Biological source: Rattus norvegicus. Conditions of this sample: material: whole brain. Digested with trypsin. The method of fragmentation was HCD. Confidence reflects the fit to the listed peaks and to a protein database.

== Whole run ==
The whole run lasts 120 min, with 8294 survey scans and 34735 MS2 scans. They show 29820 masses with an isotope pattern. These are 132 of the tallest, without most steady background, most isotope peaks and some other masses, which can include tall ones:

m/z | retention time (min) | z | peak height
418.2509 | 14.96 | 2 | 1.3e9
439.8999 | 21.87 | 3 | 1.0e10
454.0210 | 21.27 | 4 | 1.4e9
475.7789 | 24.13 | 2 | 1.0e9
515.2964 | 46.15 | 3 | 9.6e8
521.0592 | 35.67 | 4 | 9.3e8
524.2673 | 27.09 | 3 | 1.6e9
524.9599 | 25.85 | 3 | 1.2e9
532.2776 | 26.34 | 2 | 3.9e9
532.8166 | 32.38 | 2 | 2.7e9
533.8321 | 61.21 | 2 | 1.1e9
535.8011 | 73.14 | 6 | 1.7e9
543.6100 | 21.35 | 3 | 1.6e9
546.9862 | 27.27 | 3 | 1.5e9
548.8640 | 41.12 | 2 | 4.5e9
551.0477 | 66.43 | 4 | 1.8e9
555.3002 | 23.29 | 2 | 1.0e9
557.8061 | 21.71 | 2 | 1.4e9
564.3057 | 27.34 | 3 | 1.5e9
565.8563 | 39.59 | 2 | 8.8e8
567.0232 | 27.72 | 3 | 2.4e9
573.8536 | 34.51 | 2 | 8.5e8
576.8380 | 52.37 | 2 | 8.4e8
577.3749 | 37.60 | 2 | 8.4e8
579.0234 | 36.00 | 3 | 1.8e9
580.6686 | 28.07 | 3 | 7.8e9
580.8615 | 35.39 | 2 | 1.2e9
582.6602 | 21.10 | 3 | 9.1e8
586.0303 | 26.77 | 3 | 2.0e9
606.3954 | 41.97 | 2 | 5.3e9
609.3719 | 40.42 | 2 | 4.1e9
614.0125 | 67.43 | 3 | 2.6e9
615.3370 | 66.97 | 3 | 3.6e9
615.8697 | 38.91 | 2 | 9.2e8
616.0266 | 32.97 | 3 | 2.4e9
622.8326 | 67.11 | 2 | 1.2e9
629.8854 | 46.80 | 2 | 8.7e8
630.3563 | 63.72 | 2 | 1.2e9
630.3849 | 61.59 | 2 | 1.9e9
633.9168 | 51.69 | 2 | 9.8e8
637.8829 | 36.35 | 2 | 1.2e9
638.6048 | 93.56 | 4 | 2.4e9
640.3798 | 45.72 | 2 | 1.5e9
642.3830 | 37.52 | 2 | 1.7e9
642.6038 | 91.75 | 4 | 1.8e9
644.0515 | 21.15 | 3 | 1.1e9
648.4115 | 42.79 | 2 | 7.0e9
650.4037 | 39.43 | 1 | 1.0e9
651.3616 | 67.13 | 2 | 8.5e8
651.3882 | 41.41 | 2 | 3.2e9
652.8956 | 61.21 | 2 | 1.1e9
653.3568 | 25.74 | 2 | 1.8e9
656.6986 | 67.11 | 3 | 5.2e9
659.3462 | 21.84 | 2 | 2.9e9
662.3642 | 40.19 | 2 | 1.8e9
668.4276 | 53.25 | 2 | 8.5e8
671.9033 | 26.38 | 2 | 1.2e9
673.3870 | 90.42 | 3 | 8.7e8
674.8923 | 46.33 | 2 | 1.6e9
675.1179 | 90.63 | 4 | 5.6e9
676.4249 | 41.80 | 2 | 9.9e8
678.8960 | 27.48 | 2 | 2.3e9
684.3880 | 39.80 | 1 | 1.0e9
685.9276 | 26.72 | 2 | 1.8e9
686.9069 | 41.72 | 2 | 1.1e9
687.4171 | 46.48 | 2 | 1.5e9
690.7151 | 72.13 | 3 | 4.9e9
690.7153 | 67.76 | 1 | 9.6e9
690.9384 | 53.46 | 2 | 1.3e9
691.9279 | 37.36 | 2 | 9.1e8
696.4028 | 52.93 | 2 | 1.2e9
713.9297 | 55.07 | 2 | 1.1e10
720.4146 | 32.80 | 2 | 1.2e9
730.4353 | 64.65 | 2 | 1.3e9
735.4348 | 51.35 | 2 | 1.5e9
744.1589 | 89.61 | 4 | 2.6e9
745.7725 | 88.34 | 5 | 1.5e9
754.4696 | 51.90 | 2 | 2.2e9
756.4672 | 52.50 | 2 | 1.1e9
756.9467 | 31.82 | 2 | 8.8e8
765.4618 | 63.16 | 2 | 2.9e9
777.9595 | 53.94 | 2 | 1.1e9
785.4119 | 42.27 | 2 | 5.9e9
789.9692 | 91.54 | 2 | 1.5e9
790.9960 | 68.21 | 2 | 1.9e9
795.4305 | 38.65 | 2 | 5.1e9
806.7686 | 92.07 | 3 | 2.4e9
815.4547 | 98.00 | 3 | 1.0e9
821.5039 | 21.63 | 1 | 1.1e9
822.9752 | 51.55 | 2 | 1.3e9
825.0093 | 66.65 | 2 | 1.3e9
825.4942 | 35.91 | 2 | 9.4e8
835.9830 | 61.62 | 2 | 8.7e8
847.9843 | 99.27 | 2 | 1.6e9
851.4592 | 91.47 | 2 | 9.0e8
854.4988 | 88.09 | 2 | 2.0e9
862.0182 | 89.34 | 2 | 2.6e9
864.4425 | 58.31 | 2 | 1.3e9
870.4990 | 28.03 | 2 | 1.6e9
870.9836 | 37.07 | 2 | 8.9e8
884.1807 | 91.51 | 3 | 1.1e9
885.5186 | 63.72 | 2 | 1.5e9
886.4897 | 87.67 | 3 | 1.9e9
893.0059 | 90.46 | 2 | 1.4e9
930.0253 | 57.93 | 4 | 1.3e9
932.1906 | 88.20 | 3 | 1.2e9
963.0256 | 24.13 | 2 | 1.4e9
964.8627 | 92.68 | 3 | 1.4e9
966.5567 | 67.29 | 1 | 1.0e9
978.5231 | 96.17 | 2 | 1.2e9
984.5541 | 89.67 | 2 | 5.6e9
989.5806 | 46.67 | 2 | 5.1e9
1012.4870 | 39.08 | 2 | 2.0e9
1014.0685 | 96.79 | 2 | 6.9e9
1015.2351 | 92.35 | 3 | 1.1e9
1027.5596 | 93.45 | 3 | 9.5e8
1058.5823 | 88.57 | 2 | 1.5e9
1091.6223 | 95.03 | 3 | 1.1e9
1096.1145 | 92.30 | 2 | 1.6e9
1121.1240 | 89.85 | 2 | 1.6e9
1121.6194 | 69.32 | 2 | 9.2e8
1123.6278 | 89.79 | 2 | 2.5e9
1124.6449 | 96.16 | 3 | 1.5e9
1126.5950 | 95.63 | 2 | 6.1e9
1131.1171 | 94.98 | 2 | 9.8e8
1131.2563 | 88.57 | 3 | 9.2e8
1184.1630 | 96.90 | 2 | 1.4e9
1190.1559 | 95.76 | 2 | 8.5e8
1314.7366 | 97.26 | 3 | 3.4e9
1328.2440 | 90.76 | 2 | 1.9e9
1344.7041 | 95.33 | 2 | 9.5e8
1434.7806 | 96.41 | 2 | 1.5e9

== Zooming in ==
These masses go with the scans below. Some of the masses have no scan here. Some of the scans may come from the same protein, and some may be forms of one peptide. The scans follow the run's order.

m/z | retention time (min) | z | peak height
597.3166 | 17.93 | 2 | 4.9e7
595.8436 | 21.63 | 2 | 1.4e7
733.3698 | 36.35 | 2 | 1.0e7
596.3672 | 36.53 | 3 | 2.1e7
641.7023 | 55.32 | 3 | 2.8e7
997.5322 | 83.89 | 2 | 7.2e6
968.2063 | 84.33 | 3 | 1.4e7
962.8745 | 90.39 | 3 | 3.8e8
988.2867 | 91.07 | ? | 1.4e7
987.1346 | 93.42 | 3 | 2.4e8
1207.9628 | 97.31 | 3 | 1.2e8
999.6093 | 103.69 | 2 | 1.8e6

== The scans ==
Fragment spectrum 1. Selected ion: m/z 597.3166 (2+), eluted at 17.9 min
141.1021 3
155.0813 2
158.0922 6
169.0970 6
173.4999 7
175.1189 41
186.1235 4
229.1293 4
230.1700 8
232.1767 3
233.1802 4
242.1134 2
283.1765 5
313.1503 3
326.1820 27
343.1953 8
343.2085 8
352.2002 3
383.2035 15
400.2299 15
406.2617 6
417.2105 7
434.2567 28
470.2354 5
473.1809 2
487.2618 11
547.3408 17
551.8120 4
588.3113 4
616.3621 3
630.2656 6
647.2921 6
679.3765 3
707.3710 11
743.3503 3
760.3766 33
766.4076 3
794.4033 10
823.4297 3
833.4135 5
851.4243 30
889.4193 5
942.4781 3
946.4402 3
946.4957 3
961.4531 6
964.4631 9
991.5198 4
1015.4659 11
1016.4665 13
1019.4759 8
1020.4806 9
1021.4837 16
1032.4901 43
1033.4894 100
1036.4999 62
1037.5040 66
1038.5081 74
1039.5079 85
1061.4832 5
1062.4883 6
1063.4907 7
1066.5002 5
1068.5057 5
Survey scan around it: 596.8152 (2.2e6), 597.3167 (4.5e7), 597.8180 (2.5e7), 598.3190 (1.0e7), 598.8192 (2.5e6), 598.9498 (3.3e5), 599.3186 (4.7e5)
Assigned peaks:
- y1 +R, 175.12
- y3 +PA, 343.21
- y4 +G, 400.23
- y5 +S, 487.26
- y6 +C[Carbamidomethyl], 647.29
- y7 +L, 760.38
- b1 +[TMTpro]-E, 434.26
- b2 +L, 547.34
- b3 +C[Carbamidomethyl], 707.37
- b4 +S, 794.40
- b5 +G, 851.42
- y1-NH3, 158.09
- y2-NH3, 229.13
- y3-NH3, 326.18
- y4-NH3, 383.20
- y5-NH3, 470.24
- y6-NH3, 630.27
- y7-NH3, 743.35
- b5-H2O, 833.41
- a1, 406.26
- a3, 679.38
- a4, 766.41
- a5, 823.43
- parent-H2O 2+, 588.31
- internal SGP, 242.11
- internal SGPA, 313.15
Peptide candidates:
#1 [TMTpro]-ELC[Carbamidomethyl]SGPAR, 0.99
Protein: a variant or close relative of Reticulon-1 (Rtn1, Q64548)

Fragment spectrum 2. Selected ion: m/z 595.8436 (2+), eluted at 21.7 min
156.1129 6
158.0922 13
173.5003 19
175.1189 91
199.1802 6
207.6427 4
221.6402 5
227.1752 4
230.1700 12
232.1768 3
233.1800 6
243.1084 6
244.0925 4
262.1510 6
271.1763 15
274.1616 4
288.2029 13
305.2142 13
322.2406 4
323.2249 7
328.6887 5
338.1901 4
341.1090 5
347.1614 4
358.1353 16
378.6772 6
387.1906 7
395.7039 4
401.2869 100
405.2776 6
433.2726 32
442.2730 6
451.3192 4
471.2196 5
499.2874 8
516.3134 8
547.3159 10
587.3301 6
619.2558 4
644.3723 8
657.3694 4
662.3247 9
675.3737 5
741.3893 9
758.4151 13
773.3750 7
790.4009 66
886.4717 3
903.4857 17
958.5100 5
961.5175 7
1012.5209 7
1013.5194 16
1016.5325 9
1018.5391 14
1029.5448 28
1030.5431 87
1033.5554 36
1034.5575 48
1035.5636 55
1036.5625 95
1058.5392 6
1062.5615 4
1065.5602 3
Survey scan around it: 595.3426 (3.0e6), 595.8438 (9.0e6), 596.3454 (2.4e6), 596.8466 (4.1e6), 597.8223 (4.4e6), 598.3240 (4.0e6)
Assigned peaks:
- y1 +R, 175.12
- y2 +L, 288.20
- y3 +I, 401.29
- y4 +D, 516.31
- y5 +Q, 644.37
- y6 +N, 758.42
- b1 +[TMTpro]-Q, 433.27
- b2 +N, 547.32
- b3 +Q, 675.37
- b4 +D, 790.40
- b5 +I, 903.49
- y1-NH3, 158.09
- y2-NH3, 271.18
- y4-NH3, 499.29
- y6-NH3, 741.39
- b3-H2O, 657.37
- b4-NH3, 773.38
- a1, 405.28
- parent-NH3 2+, 587.33
- internal IL-CO, 199.18
- internal IL, 227.18
- internal NQ, 243.11
- internal QD, 244.09
- internal NQD, 358.14
- internal NQDI, 471.22
- tag ion, 305.21
Peptide candidates:
#1 [TMTpro]-QNQDILR, 0.95
Protein: Calcium dependent secretion activator 2 (Cadps2, A0A8I6AHC2)

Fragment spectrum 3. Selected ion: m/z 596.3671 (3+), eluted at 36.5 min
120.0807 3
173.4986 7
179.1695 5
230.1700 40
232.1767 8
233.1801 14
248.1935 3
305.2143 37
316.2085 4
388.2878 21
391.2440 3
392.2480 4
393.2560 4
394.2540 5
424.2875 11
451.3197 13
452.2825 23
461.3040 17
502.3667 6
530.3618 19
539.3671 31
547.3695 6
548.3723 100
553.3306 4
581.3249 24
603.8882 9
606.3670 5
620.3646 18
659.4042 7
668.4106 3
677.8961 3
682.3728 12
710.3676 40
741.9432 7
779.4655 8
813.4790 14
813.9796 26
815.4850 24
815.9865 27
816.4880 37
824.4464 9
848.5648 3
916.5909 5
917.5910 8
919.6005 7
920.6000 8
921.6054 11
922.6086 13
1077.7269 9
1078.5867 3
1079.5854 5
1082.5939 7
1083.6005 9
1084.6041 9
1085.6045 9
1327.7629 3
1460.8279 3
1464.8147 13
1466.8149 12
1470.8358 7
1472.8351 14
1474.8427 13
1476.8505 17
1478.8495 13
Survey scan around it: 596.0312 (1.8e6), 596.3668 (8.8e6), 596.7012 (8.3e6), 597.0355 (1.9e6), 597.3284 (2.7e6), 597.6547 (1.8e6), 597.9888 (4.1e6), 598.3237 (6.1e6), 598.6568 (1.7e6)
Assigned peaks:
- y1 +K[TMTpro], 451.32
- y2 +P, 548.37
- y4 +K[TMTpro]P, 1077.73
- y4 2+, 539.37
- y5 2+ +E, 603.89
- y6 2+ +E, 668.41
- b1 +[TMTpro]-F, 452.28
- b2 +E, 581.32
- b3 +E, 710.37
- b5 2+ +K[TMTpro]P, 620.36
- y2-H2O, 530.36
- y6-H2O 2+, 659.40
- a1, 424.29
- a2, 553.33
- a3, 682.37
- immonium F, 120.08
- tag ion, 305.21
Peptide candidates:
#1 [TMTpro]-FEEK[TMTpro]PPK[TMTpro], 0.85
#2 [TMTpro]-FEEPK[TMTpro]PK[TMTpro], 0.10
These differ by one swap of neighbours.
Protein: Growth factor inhibitor (Mtus1, B1A2U8)

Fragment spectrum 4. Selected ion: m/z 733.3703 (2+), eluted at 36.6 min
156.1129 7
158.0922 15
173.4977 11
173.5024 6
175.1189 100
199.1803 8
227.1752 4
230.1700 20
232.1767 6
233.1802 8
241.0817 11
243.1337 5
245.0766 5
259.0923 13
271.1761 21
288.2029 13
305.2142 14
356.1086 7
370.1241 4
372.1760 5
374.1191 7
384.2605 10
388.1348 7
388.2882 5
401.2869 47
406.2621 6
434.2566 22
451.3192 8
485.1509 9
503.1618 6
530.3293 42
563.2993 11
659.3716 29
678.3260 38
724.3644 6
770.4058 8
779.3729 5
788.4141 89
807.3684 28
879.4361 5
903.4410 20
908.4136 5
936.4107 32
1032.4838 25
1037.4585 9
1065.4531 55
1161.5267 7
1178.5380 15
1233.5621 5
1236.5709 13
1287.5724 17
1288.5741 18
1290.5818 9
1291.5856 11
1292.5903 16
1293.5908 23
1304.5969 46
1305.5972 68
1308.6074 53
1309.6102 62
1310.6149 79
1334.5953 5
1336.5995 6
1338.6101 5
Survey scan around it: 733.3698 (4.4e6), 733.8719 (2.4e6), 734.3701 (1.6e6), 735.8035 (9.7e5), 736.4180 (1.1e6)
Assigned peaks:
- y1 +R, 175.12
- y2 +L, 288.20
- y3 +L, 401.29
- y4 +E, 530.33
- y5 +E, 659.37
- y6 +E, 788.41
- y7 +D, 903.44
- y8 +E, 1032.48
- b1 +[TMTpro]-E, 434.26
- b2 +E, 563.30
- b3 +D, 678.33
- b4 +E, 807.37
- b5 +E, 936.41
- b6 +E, 1065.45
- b7 +L, 1178.54
- y1-NH3, 158.09
- y2-NH3, 271.18
- y3-NH3, 384.26
- y6-H2O, 770.41
- a1, 406.26
- a4, 779.37
- a5, 908.41
- a6, 1037.46
- parent-H2O 2+, 724.36
- internal LL-CO, 199.18
- internal LL, 227.18
- internal EE-H2O, 241.08
- internal EL, 243.13
- internal ED, 245.08
- internal EE, 259.09
- internal EDE-H2O, 356.11
- internal EEE-H2O, 370.12
- internal EEL, 372.18
- internal EDE, 374.12
- internal EEE, 388.13
- internal EDEE, 503.16
- tag ion, 305.21
Peptide candidates:
#1 [TMTpro]-EEDEEELLR, 0.99
Protein: Actin-binding LIM protein 1 (Ablim1, A0A8I5Y6A1)

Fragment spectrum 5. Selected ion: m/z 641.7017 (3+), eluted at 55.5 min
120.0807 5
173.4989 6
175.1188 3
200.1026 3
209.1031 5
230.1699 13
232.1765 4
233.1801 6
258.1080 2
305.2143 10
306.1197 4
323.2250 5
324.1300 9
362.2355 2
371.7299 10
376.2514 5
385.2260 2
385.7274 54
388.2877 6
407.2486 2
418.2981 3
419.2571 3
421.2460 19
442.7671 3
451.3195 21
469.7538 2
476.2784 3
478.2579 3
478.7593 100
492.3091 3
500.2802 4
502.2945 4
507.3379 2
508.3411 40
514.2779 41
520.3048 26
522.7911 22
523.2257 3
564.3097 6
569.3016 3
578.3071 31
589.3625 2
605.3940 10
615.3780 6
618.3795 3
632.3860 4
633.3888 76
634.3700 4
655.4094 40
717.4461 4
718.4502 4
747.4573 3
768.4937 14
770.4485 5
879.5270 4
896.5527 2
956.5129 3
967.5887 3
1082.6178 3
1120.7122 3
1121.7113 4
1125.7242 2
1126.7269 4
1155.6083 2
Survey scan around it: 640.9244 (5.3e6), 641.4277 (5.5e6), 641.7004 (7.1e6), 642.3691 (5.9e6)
Assigned peaks:
- y1 +K[TMTpro], 451.32
- y2 +G, 508.34
- y3 +F, 655.41
- y4 +L, 768.49
- y5 +Q, 896.55
- y6 +A, 967.59
- y7 +D, 1082.62
- b1 +[TMTpro]-G, 362.24
- b2 +G, 419.26
- b3 +T, 520.30
- b4 +L, 633.39
- b5 +H, 770.45
- b5 2+, 385.73
- b6 2+ +A, 421.25
- b7 +D, 956.51
- b7 2+, 478.76
- b8 2+ +A, 514.28
- b9 +Q, 1155.61
- b9 2+, 578.31
- y5-NH3, 879.53
- b3-H2O, 502.29
- b4-H2O, 615.38
- b7-H2O 2+, 469.75
- b9-H2O 2+, 569.30
- a3, 492.31
- a4, 605.39
- internal AQ, 200.10
- internal HA, 209.10
- internal ADA, 258.11
- internal HAD, 324.13
- immonium F, 120.08
- tag ion, 305.21
Peptide candidates:
#1 [TMTpro]-GGTLHADAQLFGK[TMTpro], 0.99
Protein: Calcium dependent secretion activator 2 (Cadps2, A0A8I6AHC2)

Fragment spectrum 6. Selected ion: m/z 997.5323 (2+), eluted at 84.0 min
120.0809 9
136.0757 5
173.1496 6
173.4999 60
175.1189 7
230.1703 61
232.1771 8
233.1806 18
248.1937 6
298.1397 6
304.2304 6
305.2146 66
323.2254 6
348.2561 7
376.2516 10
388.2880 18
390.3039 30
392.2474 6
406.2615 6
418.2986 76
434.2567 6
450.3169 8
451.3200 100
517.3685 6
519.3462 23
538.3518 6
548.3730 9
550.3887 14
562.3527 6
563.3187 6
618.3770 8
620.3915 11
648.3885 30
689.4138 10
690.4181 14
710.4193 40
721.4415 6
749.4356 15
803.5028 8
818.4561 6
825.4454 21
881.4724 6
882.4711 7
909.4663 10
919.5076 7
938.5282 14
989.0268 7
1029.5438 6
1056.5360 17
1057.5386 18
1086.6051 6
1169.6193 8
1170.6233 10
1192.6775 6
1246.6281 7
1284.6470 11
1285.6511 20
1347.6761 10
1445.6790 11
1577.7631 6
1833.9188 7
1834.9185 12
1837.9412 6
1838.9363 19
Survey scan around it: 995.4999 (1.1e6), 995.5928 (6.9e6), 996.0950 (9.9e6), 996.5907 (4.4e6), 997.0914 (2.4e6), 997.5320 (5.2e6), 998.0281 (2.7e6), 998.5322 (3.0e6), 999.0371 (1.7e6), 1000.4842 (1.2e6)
Assigned peaks:
- y1 +K[TMTpro], 451.32
- y2 +V, 550.39
- y3 +C[Carbamidomethyl], 710.42
- y4 +D, 825.45
- y5 +L, 938.53
- b1 +[TMTpro]-L, 418.30
- b2 +T, 519.35
- b3 +E, 648.39
- b4 +T, 749.44
- b5 +C[Carbamidomethyl], 909.47
- b6 +F, 1056.54
- b7 +L, 1169.62
- b8 +D, 1284.65
- a1, 390.30
- a3, 620.39
- a4, 721.44
- a5, 881.47
- parent-NH3 2+, 989.03
- immonium F, 120.08
- tag ion, 305.21
- a5 isotope, 882.47
- b6 isotope, 1057.54
- b7 isotope, 1170.62
Peptide candidates:
#1 [TMTpro]-LTETC[Carbamidomethyl]FLDC[Carbamidomethyl]VK[TMTpro], 0.99
Protein: Mitochondrial import inner membrane translocase subunit Tim9 (Timm9, Q9WV97)

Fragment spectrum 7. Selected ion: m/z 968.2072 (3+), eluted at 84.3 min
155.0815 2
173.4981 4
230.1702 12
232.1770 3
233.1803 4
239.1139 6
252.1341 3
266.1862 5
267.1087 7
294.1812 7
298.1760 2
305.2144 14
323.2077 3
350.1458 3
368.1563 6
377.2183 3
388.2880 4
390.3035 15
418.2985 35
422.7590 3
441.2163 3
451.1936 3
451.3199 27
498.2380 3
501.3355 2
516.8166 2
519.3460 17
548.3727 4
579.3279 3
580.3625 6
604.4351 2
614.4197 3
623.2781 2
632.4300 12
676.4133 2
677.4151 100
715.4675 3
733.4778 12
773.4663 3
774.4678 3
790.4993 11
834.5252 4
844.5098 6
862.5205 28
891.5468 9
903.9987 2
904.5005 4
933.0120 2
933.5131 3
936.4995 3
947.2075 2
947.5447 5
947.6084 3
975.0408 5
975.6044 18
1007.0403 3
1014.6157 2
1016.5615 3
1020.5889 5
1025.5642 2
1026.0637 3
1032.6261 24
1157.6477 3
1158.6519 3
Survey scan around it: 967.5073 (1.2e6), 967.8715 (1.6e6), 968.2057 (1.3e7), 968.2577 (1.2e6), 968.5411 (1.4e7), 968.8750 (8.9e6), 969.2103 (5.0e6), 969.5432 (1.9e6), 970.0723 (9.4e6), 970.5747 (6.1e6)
Assigned peaks:
- y1 +K[TMTpro], 451.32
- y2 +E, 580.36
- y3 +P, 677.42
- y4 +I, 790.50
- y5 +T, 891.55
- y6 +E, 1020.59
- y7 +H, 1157.65
- y7 2+, 579.33
- b1 +[TMTpro]-I, 418.30
- b2 +T, 519.35
- b3 +L, 632.43
- b4 +T, 733.48
- b5 +E, 862.52
- b6 +I, 975.60
- b7 +G, 1032.63
- y4-NH3, 773.47
- b2-H2O, 501.34
- b3-H2O, 614.42
- b4-H2O, 715.47
- b5-H2O, 844.51
- b7-H2O, 1014.62
- b15-H2O 2+, 933.01
- a1, 390.30
- a3, 604.44
- a5, 834.53
- a6, 947.61
- internal GP, 155.08
- internal TH, 239.11
- internal GPP, 252.13
- internal HE, 267.11
- internal PPV, 294.18
- internal THE-H2O, 350.15
- internal THE, 368.16
- internal PPVM[Oxidation], 441.22
- tag ion, 305.21
- b15-H2O 2+ isotope, 933.51
- y7 isotope, 1158.65
Peptide candidates:
#1 [TMTpro]-ITLTEIGPPVM[Oxidation]TATHETIPEK[TMTpro], 0.99
Protein: Reticulon-1 (Rtn1, Q64548)

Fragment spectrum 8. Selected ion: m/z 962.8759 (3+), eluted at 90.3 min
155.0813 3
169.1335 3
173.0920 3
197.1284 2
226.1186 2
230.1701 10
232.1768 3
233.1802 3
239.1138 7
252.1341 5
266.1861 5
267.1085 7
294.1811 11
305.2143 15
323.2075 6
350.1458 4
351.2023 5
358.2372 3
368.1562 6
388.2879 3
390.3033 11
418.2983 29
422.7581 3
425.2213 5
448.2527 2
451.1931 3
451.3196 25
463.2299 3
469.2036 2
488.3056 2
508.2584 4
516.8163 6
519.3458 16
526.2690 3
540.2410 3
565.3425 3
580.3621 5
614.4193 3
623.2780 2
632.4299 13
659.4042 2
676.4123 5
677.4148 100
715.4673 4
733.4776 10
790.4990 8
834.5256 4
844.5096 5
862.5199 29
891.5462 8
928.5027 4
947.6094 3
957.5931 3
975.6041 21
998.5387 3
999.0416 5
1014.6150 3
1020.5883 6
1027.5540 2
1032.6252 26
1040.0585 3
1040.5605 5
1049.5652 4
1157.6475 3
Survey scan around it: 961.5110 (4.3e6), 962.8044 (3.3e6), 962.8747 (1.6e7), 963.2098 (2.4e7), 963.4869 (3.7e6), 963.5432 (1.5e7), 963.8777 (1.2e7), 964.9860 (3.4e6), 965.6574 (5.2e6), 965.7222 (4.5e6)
Compared with scan 7, this peptide measures about 15.99 Da lighter. Shared peaks include that scan's b7, y1, y2, y3, y4, y5, y6 and y7.
Assigned peaks:
- y1 +K[TMTpro], 451.32
- y2 +E, 580.36
- y3 +P, 677.41
- y4 +I, 790.50
- y5 +T, 891.55
- y6 +E, 1020.59
- y7 +H, 1157.65
- b1 +[TMTpro]-I, 418.30
- b2 +T, 519.35
- b3 +L, 632.43
- b4 +T, 733.48
- b5 +E, 862.52
- b6 +I, 975.60
- b7 +G, 1032.63
- b16 2+, 998.54
- y3-H2O, 659.40
- b3-H2O, 614.42
- b4-H2O, 715.47
- b5-H2O, 844.51
- b6-H2O, 957.59
- b7-H2O, 1014.62
- b17-H2O 2+, 1040.06
- a1, 390.30
- a5, 834.53
- a6, 947.61
- internal GP, 155.08
- internal PV-CO, 169.13
- internal TA, 173.09
- internal PV, 197.13
- internal TH, 239.11
- internal GPP, 252.13
- internal HE, 267.11
- internal PPV, 294.18
- internal THE-H2O, 350.15
- internal GPPV, 351.20
- internal THE, 368.16
- internal PPVM, 425.22
- internal THET, 469.20
- internal PPVMT, 526.27
- tag ion, 305.21
- b16 2+ isotope, 999.04
- b17-H2O 2+ isotope, 1040.56
Peptide candidates:
#1 [TMTpro]-ITLTEIGPPVMTATHETIPEK[TMTpro], 0.99
Protein: Reticulon-1 (Rtn1, Q64548)

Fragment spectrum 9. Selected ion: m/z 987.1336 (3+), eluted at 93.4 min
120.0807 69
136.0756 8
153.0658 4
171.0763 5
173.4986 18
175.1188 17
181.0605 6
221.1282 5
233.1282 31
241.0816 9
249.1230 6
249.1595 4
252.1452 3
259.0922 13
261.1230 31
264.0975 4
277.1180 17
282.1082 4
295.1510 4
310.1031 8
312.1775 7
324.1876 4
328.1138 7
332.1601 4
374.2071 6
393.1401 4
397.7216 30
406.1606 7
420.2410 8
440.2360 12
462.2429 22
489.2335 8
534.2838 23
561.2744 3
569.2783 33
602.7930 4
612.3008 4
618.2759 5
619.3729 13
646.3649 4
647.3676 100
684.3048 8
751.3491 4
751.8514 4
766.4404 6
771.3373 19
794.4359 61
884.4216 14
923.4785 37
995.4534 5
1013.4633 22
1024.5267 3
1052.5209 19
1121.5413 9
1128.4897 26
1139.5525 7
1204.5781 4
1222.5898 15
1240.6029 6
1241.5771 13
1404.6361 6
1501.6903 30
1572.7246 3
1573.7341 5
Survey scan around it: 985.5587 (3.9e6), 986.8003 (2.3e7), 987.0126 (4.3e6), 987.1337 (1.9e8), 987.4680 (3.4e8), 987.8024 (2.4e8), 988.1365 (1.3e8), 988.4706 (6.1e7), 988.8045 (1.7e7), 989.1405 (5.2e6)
Assigned peaks:
- y1 +R, 175.12
- y2 +H, 312.18
- y3 +Q, 440.24
- y4 +E, 569.28
- y5 +D, 684.30
- y6 +S, 771.34
- y7 +L, 884.42
- y8 +E, 1013.46
- y9 +D, 1128.49
- y10 +I, 1241.58
- y11 +Y, 1404.64
- y12 +P, 1501.69
- y12 2+, 751.35
- y13 +A, 1572.72
- b1 +[TMTpro]-D, 420.24
- b2 +N, 534.28
- b3 +L, 647.37
- b4 +F, 794.44
- b5 +E, 923.48
- b6 +E, 1052.52
- b7 +S, 1139.55
- b8 +T, 1240.60
- y2-NH3, 295.15
- y8-H2O, 995.45
- b7-H2O, 1121.54
- b8-H2O, 1222.59
- a3, 619.37
- a4, 766.44
- a6, 1024.53
- internal TF-CO, 221.13
- internal PY-CO, 233.13
- internal EE-H2O, 241.08
- internal TF, 249.12
- internal EE, 259.09
- internal PY, 261.12
- internal FE, 277.12
- internal APY, 332.16
- internal PYI, 374.21
- internal FEE, 406.16
- internal PYID, 489.23
- internal PYIDE, 618.28
- immonium F, 120.08
- immonium Y, 136.08
- y12 2+ isotope, 751.85
- y13 isotope, 1573.73
Peptide candidates:
#1 [TMTpro]-DNLFEESTFAPYIDELSDEQHR, 0.99
Protein: Reticulon-1 (Rtn1, Q64548)

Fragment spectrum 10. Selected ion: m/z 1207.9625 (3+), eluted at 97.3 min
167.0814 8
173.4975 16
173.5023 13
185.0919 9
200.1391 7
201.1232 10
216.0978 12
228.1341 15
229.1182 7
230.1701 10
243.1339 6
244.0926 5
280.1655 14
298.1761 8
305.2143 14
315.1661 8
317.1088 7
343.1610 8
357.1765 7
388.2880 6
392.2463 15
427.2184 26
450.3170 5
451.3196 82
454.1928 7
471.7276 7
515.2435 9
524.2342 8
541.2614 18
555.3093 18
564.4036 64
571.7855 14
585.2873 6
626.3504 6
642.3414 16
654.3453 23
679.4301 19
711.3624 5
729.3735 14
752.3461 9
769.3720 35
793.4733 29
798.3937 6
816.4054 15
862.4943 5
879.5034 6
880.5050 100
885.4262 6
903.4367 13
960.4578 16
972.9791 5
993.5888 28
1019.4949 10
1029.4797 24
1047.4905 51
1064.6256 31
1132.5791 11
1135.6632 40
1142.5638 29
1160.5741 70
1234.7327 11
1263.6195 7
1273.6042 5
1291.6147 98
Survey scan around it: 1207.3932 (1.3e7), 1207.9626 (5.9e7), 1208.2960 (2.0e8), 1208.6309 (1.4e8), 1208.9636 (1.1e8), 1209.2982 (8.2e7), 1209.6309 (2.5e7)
Assigned peaks:
- y1 +K[TMTpro], 451.32
- y2 +L, 564.40
- y3 +D, 679.43
- y4 +N, 793.47
- y5 +S, 880.51
- y6 +I, 993.59
- y7 +A, 1064.63
- y8 +A, 1135.66
- y9 +V, 1234.73
- b1 +[TMTpro]-S, 392.25
- b2 +Y, 555.31
- b3 +S, 642.34
- b4 +S, 729.37
- b5 +S, 816.41
- b6 +S, 903.44
- b7 +G, 960.46
- b8 +S, 1047.49
- b9 +L, 1160.57
- b10 +M, 1291.61
- y5-H2O, 862.49
- b4-H2O, 711.36
- b5-H2O, 798.39
- b6-H2O, 885.43
- b8-H2O, 1029.48
- b9-H2O, 1142.56
- b10-H2O, 1273.60
- a8, 1019.49
- a9, 1132.58
- a10, 1263.62
- internal PS-H2O, 167.08
- internal PS, 185.09
- internal NL-CO, 200.14
- internal SL, 201.12
- internal SQ, 216.10
- internal NL, 228.13
- internal LD, 229.12
- internal LE, 243.13
- internal EN, 244.09
- internal PSL-H2O, 280.17
- internal PSL, 298.18
- internal SQV, 315.17
- internal SND, 317.11
- internal NLD, 343.16
- internal LEN, 357.18
- internal PSLE, 427.22
- internal PSLEN, 541.26
- internal PSLENL, 654.35
- tag ion, 305.21
Peptide candidates:
#1 [TMTpro]-SYSSSSGSLMPSLENLDLSQVAAISNDLK[TMTpro], 0.99
Protein: Neurofilament light polypeptide (Nefl, P19527)

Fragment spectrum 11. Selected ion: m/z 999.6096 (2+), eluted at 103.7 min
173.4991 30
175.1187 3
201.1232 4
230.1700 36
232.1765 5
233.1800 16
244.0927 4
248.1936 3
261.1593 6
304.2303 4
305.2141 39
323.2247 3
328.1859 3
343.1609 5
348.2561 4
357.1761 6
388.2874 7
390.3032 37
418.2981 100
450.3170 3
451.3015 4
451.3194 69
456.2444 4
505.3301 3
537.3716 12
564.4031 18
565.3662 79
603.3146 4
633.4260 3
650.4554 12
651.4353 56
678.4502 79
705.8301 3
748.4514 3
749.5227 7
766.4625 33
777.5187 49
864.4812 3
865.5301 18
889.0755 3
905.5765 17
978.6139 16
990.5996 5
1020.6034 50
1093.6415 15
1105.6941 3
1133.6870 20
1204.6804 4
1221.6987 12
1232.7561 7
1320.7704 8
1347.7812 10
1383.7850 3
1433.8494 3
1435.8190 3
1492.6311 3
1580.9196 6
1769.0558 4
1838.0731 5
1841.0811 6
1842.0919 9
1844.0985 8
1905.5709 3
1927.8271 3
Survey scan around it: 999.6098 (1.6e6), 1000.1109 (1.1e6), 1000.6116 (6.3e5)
Assigned peaks:
- y1 +K[TMTpro], 451.32
- y2 +L, 564.40
- y3 +S, 651.44
- y4 +D, 766.46
- y5 +V, 865.53
- y6 +L, 978.61
- y7 +D, 1093.64
- y8 +Q, 1221.70
- y9 +V, 1320.77
- y10 +L, 1433.85
- y11 +F, 1580.92
- b1 +[TMTpro]-L, 418.30
- b2 +F, 565.37
- b3 +L, 678.45
- b4 +V, 777.52
- b5 +Q, 905.58
- b6 +D, 1020.60
- b7 +L, 1133.69
- b8 +V, 1232.76
- b9 +D, 1347.78
- y3-H2O, 633.43
- y4-H2O, 748.45
- y8-NH3, 1204.68
- a1, 390.30
- a2, 537.37
- a3, 650.46
- a4, 749.52
- a7, 1105.69
- parent-H2O 2+, 990.60
- internal SL, 201.12
- internal QD, 244.09
- internal FL, 261.16
- internal DLV, 328.19
- internal VQD, 343.16
- internal QDL, 357.18
- internal LVQD, 456.24
- tag ion, 305.21
Peptide candidates:
#1 [TMTpro]-LFLVQDLVDSLK[TMTpro], 0.99
Protein: Reticulon-1 (Rtn1, Q64548)

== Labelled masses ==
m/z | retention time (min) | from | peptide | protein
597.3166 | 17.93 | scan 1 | [TMTpro]-ELC[Carbamidomethyl]SGPAR | a variant or close relative of Rtn1
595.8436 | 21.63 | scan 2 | [TMTpro]-QNQDILR | Cadps2
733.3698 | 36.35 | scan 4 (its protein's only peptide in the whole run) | [TMTpro]-EEDEEELLR | Ablim1 (rests on one peptide)
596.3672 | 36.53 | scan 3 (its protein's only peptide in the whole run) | [TMTpro]-FEEK[TMTpro]PPK[TMTpro] | Mtus1 (rests on one peptide)
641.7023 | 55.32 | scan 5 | [TMTpro]-GGTLHADAQLFGK[TMTpro] | Cadps2
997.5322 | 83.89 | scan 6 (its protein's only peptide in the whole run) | [TMTpro]-LTETC[Carbamidomethyl]FLDC[Carbamidomethyl]VK[TMTpro] | Timm9 (rests on one peptide)
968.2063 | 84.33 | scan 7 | [TMTpro]-ITLTEIGPPVM[Oxidation]TATHETIPEK[TMTpro] | Rtn1
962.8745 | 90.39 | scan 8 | [TMTpro]-ITLTEIGPPVMTATHETIPEK[TMTpro] | Rtn1
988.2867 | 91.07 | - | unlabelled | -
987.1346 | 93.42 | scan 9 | [TMTpro]-DNLFEESTFAPYIDELSDEQHR | Rtn1
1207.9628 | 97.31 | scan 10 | [TMTpro]-SYSSSSGSLMPSLENLDLSQVAAISNDLK[TMTpro] | Nefl
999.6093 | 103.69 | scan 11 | [TMTpro]-LFLVQDLVDSLK[TMTpro] | Rtn1

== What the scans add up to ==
- Scans 1, 7, 8, 9 and 11: 4 peptides of Reticulon-1 (Rtn1, Q64548) or of its close relatives.
- Scans 2 and 5: 2 peptides of Calcium dependent secretion activator 2 (Cadps2, A0A8I6AHC2). These scans cover residues 612-624 and 1195-1201 of its 1307 residues.